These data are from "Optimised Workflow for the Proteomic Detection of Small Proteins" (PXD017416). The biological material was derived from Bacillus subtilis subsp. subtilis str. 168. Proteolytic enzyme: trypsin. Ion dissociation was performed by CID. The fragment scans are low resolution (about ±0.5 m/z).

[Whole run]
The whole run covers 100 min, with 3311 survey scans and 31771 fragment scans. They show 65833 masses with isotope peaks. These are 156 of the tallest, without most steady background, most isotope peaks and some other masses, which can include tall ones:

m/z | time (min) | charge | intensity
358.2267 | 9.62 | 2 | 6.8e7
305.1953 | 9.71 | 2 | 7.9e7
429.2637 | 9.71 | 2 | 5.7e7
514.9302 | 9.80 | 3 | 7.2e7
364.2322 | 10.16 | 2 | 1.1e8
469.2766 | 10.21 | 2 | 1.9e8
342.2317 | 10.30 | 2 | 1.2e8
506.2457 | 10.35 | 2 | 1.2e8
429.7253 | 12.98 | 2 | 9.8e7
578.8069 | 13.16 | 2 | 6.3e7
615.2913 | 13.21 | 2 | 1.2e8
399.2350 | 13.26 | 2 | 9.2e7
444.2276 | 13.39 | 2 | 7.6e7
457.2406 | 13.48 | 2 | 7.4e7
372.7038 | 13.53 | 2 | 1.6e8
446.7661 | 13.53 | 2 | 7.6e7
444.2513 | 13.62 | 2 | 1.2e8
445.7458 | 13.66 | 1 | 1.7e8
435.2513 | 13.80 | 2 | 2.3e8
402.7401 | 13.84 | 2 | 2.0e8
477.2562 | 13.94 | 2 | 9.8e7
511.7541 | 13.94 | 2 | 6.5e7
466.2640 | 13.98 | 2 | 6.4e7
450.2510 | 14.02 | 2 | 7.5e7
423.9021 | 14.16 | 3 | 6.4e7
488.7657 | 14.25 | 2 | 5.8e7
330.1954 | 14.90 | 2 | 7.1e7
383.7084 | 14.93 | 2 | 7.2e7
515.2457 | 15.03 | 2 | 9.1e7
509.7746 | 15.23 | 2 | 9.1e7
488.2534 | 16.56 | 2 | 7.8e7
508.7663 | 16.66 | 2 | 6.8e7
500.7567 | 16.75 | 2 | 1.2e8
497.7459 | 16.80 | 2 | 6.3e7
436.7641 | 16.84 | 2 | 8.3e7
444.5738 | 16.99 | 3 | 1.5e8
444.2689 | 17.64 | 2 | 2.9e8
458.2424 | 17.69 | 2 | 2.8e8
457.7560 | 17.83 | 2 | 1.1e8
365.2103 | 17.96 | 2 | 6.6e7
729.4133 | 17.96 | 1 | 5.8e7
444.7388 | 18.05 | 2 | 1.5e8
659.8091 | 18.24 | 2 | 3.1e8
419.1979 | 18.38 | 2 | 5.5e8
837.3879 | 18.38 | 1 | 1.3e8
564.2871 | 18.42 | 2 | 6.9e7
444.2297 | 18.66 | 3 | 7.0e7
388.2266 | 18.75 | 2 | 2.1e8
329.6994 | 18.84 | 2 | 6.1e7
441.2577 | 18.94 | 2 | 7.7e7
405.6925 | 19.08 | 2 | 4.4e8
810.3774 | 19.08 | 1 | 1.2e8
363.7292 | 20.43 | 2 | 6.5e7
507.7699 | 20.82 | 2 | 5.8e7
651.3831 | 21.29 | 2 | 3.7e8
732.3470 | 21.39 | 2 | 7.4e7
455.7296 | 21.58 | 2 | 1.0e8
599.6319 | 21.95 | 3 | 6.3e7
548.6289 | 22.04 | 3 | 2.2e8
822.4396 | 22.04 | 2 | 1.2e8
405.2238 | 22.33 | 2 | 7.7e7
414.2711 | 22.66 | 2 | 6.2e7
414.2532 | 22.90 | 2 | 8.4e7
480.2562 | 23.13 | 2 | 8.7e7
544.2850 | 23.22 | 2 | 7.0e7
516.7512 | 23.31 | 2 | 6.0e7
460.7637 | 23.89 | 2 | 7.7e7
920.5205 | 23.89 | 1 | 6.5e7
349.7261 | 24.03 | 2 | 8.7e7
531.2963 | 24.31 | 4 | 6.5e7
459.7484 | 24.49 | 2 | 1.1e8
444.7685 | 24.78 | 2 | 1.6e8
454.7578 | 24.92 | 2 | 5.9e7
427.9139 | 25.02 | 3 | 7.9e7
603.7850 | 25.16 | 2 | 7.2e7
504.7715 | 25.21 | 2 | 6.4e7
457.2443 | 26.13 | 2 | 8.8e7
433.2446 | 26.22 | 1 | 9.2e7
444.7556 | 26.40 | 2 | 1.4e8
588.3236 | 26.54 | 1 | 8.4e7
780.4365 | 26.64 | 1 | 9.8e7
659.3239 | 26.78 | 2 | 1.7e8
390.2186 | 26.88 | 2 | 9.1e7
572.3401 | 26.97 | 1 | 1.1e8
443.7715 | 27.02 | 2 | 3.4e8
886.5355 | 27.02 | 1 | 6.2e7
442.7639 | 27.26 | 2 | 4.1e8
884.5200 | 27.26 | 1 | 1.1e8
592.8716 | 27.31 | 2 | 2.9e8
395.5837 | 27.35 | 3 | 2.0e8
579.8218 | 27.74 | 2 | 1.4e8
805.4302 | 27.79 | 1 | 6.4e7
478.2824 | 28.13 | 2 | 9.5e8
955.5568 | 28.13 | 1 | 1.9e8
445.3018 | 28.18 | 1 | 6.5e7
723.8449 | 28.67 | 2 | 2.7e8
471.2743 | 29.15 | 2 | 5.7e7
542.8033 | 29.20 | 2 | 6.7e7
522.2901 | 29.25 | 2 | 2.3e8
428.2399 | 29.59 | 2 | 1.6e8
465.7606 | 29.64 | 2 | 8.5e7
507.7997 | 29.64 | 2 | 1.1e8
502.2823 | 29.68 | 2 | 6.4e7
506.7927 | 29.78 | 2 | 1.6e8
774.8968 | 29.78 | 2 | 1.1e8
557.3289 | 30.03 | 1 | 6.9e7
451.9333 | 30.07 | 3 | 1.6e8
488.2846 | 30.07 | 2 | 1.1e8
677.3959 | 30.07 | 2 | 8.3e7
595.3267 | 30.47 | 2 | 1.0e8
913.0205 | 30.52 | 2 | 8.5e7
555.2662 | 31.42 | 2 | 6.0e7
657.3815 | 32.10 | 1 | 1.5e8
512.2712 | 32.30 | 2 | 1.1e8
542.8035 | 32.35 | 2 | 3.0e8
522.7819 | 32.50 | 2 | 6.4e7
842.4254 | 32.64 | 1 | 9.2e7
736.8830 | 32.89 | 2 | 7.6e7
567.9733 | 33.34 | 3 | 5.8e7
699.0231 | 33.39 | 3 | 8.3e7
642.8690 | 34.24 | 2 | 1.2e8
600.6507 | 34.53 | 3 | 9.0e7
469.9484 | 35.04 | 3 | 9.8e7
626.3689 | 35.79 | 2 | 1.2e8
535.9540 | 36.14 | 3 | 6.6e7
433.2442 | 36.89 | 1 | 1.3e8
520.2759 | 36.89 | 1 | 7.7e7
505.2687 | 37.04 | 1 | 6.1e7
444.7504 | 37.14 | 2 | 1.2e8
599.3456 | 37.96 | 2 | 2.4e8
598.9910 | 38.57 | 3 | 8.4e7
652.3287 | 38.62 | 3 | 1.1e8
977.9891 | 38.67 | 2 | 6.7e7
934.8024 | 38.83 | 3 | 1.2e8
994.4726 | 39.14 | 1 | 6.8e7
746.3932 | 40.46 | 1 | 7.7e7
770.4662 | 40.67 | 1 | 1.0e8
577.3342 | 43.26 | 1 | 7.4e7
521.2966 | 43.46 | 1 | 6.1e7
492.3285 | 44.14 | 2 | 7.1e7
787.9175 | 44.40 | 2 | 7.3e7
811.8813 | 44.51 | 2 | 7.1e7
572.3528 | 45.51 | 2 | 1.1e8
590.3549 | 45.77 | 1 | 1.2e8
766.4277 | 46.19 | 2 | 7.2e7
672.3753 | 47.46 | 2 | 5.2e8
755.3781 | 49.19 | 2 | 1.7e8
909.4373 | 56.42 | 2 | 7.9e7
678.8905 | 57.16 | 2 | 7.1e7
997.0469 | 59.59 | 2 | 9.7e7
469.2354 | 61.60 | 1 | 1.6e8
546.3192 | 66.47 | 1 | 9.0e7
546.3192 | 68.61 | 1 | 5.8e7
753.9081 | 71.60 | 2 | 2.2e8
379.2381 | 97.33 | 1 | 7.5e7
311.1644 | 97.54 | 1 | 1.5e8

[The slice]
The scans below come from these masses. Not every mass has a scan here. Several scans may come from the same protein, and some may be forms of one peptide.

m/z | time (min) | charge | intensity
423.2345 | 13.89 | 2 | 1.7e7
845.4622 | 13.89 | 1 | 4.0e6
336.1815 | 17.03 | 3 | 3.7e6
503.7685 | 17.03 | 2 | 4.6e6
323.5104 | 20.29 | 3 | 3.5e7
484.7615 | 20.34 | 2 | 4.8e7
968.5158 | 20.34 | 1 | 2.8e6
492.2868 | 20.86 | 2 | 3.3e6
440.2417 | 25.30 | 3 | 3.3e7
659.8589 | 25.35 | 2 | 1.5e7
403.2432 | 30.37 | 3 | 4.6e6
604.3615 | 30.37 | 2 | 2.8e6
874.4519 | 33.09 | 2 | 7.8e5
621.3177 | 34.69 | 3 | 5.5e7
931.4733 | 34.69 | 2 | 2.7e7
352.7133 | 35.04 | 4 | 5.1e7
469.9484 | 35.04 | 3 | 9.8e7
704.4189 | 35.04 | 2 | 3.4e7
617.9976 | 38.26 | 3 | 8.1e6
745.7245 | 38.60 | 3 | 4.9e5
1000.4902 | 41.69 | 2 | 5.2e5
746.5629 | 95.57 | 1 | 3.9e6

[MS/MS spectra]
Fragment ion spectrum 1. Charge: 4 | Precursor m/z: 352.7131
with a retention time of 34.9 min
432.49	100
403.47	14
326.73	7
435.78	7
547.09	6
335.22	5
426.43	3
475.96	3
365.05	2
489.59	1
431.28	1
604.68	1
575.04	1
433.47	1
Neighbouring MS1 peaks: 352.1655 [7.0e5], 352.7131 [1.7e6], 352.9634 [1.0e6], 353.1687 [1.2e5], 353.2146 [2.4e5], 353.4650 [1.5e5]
Peptide candidates:
1. ISDDIIRHIVVK [fairly confident]
Source protein: Small ribosomal subunit protein bS6 (rpsF, P21468)
Peak assignments: y8^3 at 326.73, y10^3 at 403.47, y11^3 at 432.49, b8^2 at 475.96, y9^2 at 547.09

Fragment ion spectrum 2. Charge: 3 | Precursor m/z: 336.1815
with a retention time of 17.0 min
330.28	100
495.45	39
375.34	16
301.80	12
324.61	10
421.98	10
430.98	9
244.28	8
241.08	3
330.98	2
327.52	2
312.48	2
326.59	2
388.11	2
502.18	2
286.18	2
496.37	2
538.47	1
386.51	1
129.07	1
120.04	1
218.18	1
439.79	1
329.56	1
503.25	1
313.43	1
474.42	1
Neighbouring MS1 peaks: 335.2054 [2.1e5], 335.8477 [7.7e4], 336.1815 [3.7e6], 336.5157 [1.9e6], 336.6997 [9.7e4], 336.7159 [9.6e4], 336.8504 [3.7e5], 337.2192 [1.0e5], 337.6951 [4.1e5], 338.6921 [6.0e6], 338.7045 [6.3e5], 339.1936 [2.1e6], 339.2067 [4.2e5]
Peptide candidates:
1. QEFDRLAK [confident]
Source protein: Small ribosomal subunit protein bS6 (rpsF, P21468)
Peak assignments: b2-NH3 at 241.08, y4^2 at 244.28, y5^2 at 301.80, prec-H2O^3 at 330.28, y3 at 330.98, y6^2 at 375.34, b7-H2O^2 at 421.98, b7^2 or y7-H2O^2 at 430.98

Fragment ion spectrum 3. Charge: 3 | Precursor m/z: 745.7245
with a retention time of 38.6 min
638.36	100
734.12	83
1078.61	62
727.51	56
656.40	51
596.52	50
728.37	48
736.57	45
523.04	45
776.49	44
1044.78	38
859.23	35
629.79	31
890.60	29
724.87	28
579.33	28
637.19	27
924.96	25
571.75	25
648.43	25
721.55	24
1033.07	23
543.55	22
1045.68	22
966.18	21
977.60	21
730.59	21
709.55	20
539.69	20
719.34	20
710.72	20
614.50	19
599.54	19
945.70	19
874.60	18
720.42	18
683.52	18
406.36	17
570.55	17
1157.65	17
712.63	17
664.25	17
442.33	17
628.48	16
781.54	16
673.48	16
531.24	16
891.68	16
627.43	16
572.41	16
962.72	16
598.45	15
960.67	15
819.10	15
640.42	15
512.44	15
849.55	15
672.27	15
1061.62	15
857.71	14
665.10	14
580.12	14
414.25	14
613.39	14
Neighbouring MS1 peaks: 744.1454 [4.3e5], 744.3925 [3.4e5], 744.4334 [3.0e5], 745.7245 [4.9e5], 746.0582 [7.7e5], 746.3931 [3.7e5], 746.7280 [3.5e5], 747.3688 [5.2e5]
Peptide candidates:
1. AVIERFNN(+0.98)VLTSNGAEITGTK [doubtful]
2. AVIERFN(+0.98)NVLTSNGAEITGTK [doubtful]
3. AVIER(+0.98)FNNVLTSNGAEITGTK [doubtful]
These differ only in where the modification sits.
Source protein: Small ribosomal subunit protein bS6 (rpsF, P21468)
Peak assignments (first sequence): y4 at 406.36, b9^2 at 523.04, b10-H2O^2 at 570.55, b10^2 at 579.33, y12^2 at 596.52, b11^2 at 629.79, y6 at 648.43, b12^2 at 673.48, y7 at 719.34, b13-H2O^2 at 721.55, b13^2 at 730.59, y8 at 776.49, b16^2 at 859.23, y9 at 890.60, y9 iso1 at 891.68, b18^2 at 966.18, y10 at 977.60, y19^2 at 1033.07, y11-NH3 at 1061.62, y11 at 1078.61, b10 at 1157.65

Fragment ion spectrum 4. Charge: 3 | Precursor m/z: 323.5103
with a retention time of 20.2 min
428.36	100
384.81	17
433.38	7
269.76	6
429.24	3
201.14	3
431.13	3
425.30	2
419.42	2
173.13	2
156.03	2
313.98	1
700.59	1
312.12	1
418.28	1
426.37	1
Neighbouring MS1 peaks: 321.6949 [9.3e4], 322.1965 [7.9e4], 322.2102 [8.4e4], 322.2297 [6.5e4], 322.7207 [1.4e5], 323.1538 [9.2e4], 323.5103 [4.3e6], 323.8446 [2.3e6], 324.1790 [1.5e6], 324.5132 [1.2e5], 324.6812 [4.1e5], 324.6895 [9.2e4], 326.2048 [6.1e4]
Peptide candidates:
1. ISDDIIRH [confident]
Source protein: Small ribosomal subunit protein bS6 (rpsF, P21468)
Peak assignments: y1 at 156.03, b2 at 201.14, y4^2 at 269.76, y2 at 312.12, y6^2 at 384.81, y3 at 425.30, y7^2 at 428.36, b4 at 431.13

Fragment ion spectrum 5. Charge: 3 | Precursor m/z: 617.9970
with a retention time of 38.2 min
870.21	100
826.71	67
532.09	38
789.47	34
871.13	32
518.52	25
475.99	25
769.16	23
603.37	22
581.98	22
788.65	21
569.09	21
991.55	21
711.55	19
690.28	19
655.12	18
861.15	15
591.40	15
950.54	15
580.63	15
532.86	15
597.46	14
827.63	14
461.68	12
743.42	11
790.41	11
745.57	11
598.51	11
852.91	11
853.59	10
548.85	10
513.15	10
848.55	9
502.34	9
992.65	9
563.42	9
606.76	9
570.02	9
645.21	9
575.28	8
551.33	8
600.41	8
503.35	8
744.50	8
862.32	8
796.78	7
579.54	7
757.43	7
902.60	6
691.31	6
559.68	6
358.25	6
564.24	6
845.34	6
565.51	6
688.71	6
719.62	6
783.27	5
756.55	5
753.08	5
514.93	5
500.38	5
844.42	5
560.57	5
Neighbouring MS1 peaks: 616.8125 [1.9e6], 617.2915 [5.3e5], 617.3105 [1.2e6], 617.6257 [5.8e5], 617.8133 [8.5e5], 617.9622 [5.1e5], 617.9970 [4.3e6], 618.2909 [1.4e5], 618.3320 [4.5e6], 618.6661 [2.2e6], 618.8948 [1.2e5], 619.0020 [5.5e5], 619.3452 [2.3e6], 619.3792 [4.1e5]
Peptide candidates:
1. ISDDIIRHIVVKE(+57.02)EE [tentative]
2. ISDDIIRHIVVK(+57.02)EEE [doubtful]
3. ISDDIIRHIVVKEE(+57.02)E [doubtful]
These differ only in where the modification sits.
Source protein: Small ribosomal subunit protein bS6 (rpsF, P21468), if the peptide is right
Peak assignments (first sequence): b8^2 at 475.99, y12^3 at 513.15, b9^2 at 532.09, y14^3 at 580.63, b10^2 at 581.98, y4 at 591.40, y10^2 at 655.12, y5 at 690.28, y5 iso1 at 691.31, y11^2 at 711.55, y12^2 at 769.16, b13^2 at 788.65, y6 at 789.47, y6 iso1 at 790.41, y13^2 at 826.71, b14^2 at 852.91, y14^2 at 870.21, y7 at 902.60, b8 at 950.54

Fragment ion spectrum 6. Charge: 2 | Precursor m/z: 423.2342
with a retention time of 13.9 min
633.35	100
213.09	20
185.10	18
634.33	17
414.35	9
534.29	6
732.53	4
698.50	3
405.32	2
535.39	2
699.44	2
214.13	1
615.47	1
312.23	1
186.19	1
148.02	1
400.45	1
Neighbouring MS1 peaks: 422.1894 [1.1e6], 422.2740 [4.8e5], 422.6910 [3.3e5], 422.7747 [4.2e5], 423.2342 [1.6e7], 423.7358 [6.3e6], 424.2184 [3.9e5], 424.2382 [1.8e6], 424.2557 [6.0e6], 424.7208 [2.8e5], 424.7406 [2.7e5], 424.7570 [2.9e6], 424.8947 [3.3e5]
Peptide candidates:
1. IVVKEEE [confident]
Source protein: Small ribosomal subunit protein bS6 (rpsF, P21468)
Peak assignments: y1 at 148.02, a2 at 185.10, b2 at 213.09, b3 at 312.23, prec-H2O^2 at 414.35, y4 at 534.29, y4 iso1 at 535.39, y5 at 633.35, y5 iso1 at 634.33, b6 at 698.50, b6 iso1 at 699.44, y6 at 732.53

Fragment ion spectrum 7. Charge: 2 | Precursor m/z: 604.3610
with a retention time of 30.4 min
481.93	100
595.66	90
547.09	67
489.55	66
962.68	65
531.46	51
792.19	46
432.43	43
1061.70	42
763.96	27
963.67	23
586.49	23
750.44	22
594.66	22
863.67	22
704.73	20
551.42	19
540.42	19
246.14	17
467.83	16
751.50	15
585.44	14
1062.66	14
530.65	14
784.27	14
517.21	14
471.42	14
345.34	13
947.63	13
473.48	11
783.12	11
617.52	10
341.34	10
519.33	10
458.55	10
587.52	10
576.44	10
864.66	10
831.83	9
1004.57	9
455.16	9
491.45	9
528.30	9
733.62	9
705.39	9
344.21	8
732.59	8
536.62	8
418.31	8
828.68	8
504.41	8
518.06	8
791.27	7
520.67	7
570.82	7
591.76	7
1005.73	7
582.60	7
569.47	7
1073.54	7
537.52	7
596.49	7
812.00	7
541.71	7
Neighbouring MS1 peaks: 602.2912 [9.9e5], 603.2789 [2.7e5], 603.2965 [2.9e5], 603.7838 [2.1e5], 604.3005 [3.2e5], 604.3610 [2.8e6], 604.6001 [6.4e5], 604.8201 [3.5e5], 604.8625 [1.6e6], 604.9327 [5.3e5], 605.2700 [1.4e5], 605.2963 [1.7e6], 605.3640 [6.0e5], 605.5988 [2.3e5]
Peptide candidates:
1. DDIIRHIVVK [confident]
Source protein: Small ribosomal subunit protein bS6 (rpsF, P21468)
Peak assignments: y2 at 246.14, b3 at 344.21, y3 at 345.34, b7^2 at 432.43, y4 at 458.55, b8^2 at 481.93, y8^2 at 489.55, b9^2 at 531.46, y9^2 at 547.09, b6-H2O at 732.59, b6 at 750.44, b7 at 863.67, b8 at 962.68, b8 iso1 at 963.67, b9 at 1061.70, b9 iso1 at 1062.66

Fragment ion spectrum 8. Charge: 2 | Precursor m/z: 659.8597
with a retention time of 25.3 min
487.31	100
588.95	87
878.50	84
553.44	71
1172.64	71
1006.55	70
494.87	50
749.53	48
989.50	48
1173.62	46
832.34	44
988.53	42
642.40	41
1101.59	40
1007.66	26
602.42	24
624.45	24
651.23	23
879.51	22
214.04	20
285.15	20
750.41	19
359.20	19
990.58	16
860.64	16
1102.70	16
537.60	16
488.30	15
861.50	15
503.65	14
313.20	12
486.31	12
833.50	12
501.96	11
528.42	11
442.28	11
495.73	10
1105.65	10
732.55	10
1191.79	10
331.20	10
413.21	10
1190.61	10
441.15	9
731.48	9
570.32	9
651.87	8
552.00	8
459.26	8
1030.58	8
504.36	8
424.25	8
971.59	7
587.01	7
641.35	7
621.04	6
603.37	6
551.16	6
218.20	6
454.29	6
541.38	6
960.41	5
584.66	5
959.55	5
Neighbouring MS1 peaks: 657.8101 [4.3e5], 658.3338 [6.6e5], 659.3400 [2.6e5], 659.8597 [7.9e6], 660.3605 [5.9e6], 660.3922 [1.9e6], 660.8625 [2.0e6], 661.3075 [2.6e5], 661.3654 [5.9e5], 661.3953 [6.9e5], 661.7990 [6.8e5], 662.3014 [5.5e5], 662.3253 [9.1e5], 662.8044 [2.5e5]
Peptide candidates:
1. AAAVQEFDRLAK [confident]
Source protein: Small ribosomal subunit protein bS6 (rpsF, P21468)
Peak assignments: b3 at 214.04, y2 at 218.20, a4 at 285.15, b4 at 313.20, y3 at 331.20, a5 at 413.21, b5-NH3 at 424.25, b5 at 441.15, y4 at 487.31, y4 iso1 at 488.30, b9^2 or y8-H2O^2 at 494.87, y9^2 at 553.44, b6 at 570.32, b11^2 at 587.01, y10^2 at 588.95, y5 at 602.42, y5 iso1 at 603.37, y11^2 at 624.45, y6-H2O at 731.48, y6 at 749.53, y6 iso1 at 750.41, b8 at 832.34, b8 iso1 at 833.50, y7 at 878.50, y7 iso1 at 879.51, b9-NH3 at 971.59, b9 at 988.53, y8-NH3 at 989.50, y8-NH3 iso1 at 990.58, y8 at 1006.55, y8 iso1 at 1007.66, b10 at 1101.59, b10 iso1 at 1102.70, y9 at 1105.65, b11 at 1172.64, b11 iso1 at 1173.62

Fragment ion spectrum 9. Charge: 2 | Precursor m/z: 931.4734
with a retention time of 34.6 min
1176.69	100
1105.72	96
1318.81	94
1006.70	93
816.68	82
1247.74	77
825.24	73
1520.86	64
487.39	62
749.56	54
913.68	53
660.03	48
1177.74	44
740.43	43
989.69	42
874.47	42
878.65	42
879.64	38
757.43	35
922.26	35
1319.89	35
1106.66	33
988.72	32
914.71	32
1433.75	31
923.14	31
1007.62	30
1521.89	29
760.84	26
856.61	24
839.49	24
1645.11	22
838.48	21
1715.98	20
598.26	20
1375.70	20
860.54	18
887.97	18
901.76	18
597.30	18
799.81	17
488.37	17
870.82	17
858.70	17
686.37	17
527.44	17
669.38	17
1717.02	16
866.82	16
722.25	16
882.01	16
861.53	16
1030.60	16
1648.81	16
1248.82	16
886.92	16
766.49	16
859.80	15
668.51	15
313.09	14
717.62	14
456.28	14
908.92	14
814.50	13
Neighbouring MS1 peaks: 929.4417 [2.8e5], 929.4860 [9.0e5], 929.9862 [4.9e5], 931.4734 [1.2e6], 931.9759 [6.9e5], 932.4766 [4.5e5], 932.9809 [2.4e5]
Compared with scan 8, the neutral mass is about 543.23 Da heavier. The peaks in common include that scan's y4, y6, y7, y8 and y9. Shifted by that mass, divided by the ion's charge: that scan's b3 to 757.43 (b8 here), b4 to 856.61 (b9 here), b8 to 1375.70 (b13 here), b11 to 1715.98 (b16 here), b11^2 to 858.70 (b16^2 here).
Peptide candidates:
1. NVQSDAAAVQEFDRLAK [confident]
Source protein: Small ribosomal subunit protein bS6 (rpsF, P21468)
Peak assignments: y4 at 487.39, y4 iso1 at 488.37, b6-H2O at 597.30, b6-NH3 at 598.26, y12^2 at 660.03, b7-H2O at 668.51, b7-NH3 at 669.38, b7 at 686.37, y13^2 at 717.62, b8-NH3 at 740.43, y6 at 749.56, b8 at 757.43, b14^2 at 766.49, y15^2 at 825.24, b9-H2O at 838.48, b9-NH3 at 839.49, b9 at 856.61, b16^2 at 858.70, y7-H2O at 860.54, y16^2 at 874.47, y7 at 878.65, prec-H2O^2 at 922.26, y8 at 1006.70, y8 iso1 at 1007.62, y9 at 1105.72, y9 iso1 at 1106.66, y10 at 1176.69, y10 iso1 at 1177.74, y11 at 1247.74, y11 iso1 at 1248.82, y12 at 1318.81, y12 iso1 at 1319.89, b13 at 1375.70, y13 at 1433.75, y14 at 1520.86, y14 iso1 at 1521.89, y15 at 1648.81, b16 at 1715.98, b16 iso1 at 1717.02

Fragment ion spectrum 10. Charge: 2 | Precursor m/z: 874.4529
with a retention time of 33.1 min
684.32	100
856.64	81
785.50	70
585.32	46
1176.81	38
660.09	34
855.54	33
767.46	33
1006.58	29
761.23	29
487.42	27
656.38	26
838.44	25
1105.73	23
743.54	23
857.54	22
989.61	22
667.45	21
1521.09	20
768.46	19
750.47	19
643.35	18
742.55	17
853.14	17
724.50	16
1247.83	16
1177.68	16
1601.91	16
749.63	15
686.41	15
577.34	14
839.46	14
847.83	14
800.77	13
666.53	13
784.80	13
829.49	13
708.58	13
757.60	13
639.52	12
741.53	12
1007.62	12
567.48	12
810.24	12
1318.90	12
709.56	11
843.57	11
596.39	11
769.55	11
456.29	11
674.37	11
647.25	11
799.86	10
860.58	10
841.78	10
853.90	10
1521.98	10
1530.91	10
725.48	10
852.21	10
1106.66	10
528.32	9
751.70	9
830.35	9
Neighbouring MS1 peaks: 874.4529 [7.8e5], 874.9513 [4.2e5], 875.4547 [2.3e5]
Against scan 9, this peptide measures about 114.04 Da lighter. The peaks in common include scan 9's y6, y8, y9, y10, y11, y12, y12^2 and y14. Moved by the same mass: scan 9's b8 to 643.35 (b7 here), b9 to 742.55 (b8 here), b16 to 1601.91 (b15 here).
Peptide candidates:
1. VQSDAAAVQEFDRLAK [confident]
Source protein: Small ribosomal subunit protein bS6 (rpsF, P21468)
Peak assignments: y4 at 487.42, b7 at 643.35, y12^2 at 660.09, b8-H2O at 724.50, b8 at 742.55, y6 at 749.63, y14^2 at 761.23, y7-H2O at 860.58, y8-NH3 at 989.61, y8 at 1006.58, y8 iso1 at 1007.62, y9 at 1105.73, y9 iso1 at 1106.66, y10 at 1176.81, y10 iso1 at 1177.68, y11 at 1247.83, y12 at 1318.90, y14 at 1521.09, y14 iso1 at 1521.98, b14 at 1530.91, b15 at 1601.91

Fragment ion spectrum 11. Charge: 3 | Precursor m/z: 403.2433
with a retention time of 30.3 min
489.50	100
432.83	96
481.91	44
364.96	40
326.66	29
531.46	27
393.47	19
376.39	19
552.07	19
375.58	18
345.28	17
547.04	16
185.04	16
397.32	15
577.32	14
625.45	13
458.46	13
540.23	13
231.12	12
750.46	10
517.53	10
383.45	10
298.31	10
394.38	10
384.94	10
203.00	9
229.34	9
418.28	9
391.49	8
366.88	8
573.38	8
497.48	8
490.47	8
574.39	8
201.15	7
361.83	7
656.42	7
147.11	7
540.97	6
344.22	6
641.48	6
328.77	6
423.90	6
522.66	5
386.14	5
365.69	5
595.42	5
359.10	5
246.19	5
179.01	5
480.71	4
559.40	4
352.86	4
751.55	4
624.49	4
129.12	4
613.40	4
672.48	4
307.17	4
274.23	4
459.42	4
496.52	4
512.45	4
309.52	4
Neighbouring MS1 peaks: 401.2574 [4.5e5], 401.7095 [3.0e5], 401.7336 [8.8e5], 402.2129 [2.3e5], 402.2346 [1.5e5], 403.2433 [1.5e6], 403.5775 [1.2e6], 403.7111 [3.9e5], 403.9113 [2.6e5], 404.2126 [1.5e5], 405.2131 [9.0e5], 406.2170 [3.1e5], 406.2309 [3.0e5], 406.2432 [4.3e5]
The same neutral mass as scan 7, at another charge and at about the same time. The peaks in common include that scan's b6, b8^2, b9^2, y2, y3, y4, y8^2 and y9^2.
Peptide candidates:
1. DDIIRHIVVK [confident]
Source protein: Small ribosomal subunit protein bS6 (rpsF, P21468)
Peak assignments: y1-H2O at 129.12, y1 at 147.11, a2 at 203.00, b2 at 231.12, y2 at 246.19, y5^2 or b5-H2O^2 at 298.31, b5^2 at 307.17, b3 at 344.22, y3 at 345.28, y9^3 at 364.96, b6-H2O^2 at 366.88, prec-H2O^3 at 397.32, y4 at 458.46, y4 iso1 at 459.42, b8^2 at 481.91, y8^2 at 489.50, b9^2 at 531.46, y9^2 at 547.04, b5 at 613.40, b6 at 750.46

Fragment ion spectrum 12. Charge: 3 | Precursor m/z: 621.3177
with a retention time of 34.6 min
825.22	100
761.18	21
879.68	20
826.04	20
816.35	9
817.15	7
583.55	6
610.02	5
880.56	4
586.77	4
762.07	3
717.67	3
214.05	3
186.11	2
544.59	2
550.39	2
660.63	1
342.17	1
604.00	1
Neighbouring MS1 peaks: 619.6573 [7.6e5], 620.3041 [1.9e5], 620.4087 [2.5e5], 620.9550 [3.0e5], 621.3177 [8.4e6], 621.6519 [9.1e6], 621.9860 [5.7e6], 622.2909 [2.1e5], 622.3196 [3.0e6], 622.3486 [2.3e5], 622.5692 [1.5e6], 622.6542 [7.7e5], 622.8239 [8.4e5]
Peptide candidates:
1. NVQSDAAAVQEFDRLAK [fairly confident]
Source protein: Small ribosomal subunit protein bS6 (rpsF, P21468)
Peak assignments: a2 at 186.11, b2 at 214.05, b3 at 342.17, y16^3 at 583.55, y13^2 at 717.67, y14^2 at 761.18, y15-NH3^2 or y15-H2O^2 at 816.35, y15^2 at 825.22

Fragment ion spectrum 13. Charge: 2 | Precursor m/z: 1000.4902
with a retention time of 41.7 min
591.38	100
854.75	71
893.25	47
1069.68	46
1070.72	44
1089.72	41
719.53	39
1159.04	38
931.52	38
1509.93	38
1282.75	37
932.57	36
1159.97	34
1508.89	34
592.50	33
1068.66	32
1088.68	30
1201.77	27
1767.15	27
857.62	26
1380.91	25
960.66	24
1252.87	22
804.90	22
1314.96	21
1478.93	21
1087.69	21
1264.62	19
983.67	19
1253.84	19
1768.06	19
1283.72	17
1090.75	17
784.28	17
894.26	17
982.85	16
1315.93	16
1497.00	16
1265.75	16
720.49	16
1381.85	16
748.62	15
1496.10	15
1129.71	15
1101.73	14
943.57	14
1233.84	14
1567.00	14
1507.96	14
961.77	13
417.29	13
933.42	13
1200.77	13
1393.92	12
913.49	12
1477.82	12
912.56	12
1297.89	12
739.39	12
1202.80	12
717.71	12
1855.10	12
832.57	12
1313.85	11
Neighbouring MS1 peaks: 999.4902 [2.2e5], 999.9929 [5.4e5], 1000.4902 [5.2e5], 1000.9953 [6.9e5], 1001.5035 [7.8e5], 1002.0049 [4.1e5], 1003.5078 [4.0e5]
Peptide candidates:
1. YEVMYIIRPN(+0.98)IDEESK [leaning]
2. YEVMYIIR(+0.98)PNIDEESK [doubtful]
These differ only in where the modification sits.
Source protein: Small ribosomal subunit protein bS6 (rpsF, P21468), if the peptide is right
Peak assignments (first sequence): y6 at 720.49, y14^2 at 854.75, b7 at 912.56, y8 at 932.57, y8 iso1 at 933.42, b8 at 1068.66, y9 at 1088.68, y10 at 1201.77, y10 iso1 at 1202.80, y11-NH3 at 1297.89, y11 at 1314.96, y11 iso1 at 1315.93, b11 at 1393.92, y12 at 1477.82, b12 at 1508.89, b12 iso1 at 1509.93

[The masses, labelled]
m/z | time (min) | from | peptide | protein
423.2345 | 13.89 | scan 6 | IVVKEEE | rpsF
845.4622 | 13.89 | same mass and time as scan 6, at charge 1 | IVVKEEE | rpsF
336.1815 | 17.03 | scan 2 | QEFDRLAK | rpsF
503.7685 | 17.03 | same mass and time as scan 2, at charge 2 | QEFDRLAK | rpsF
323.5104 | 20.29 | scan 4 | ISDDIIRH | rpsF
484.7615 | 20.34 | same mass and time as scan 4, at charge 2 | ISDDIIRH | rpsF
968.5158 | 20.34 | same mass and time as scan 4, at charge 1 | ISDDIIRH | rpsF
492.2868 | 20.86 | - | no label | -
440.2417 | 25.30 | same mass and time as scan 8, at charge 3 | AAAVQEFDRLAK | rpsF
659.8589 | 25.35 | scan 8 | AAAVQEFDRLAK | rpsF
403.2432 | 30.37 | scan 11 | DDIIRHIVVK | rpsF
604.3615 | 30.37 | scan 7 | DDIIRHIVVK | rpsF
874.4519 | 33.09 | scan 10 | VQSDAAAVQEFDRLAK | rpsF
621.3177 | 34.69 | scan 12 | NVQSDAAAVQEFDRLAK | rpsF
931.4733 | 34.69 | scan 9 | NVQSDAAAVQEFDRLAK | rpsF
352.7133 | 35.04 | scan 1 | ISDDIIRHIVVK | rpsF
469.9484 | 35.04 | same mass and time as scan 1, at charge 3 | ISDDIIRHIVVK | rpsF
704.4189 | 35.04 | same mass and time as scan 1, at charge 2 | ISDDIIRHIVVK | rpsF
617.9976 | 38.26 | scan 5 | ISDDIIRHIVVKE(+57.02)EE (only a guess) | rpsF, if the peptide is right
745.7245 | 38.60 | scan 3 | AVIERFNN(+0.98)VLTSNGAEITGTK (site uncertain) | rpsF
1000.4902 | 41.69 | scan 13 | YEVMYIIRPN(+0.98)IDEESK (uncertain) | rpsF, if the peptide is right
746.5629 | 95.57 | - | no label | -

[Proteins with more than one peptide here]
- Scans 1, 2, 3, 4, 6, 7, 8, 9, 10, 11 and 12: 9 peptides of Small ribosomal subunit protein bS6 (rpsF, P21468). These scans cover residues 21-41 and 64-95 of its 95 residues. Scans 5 and 13 may belong here too.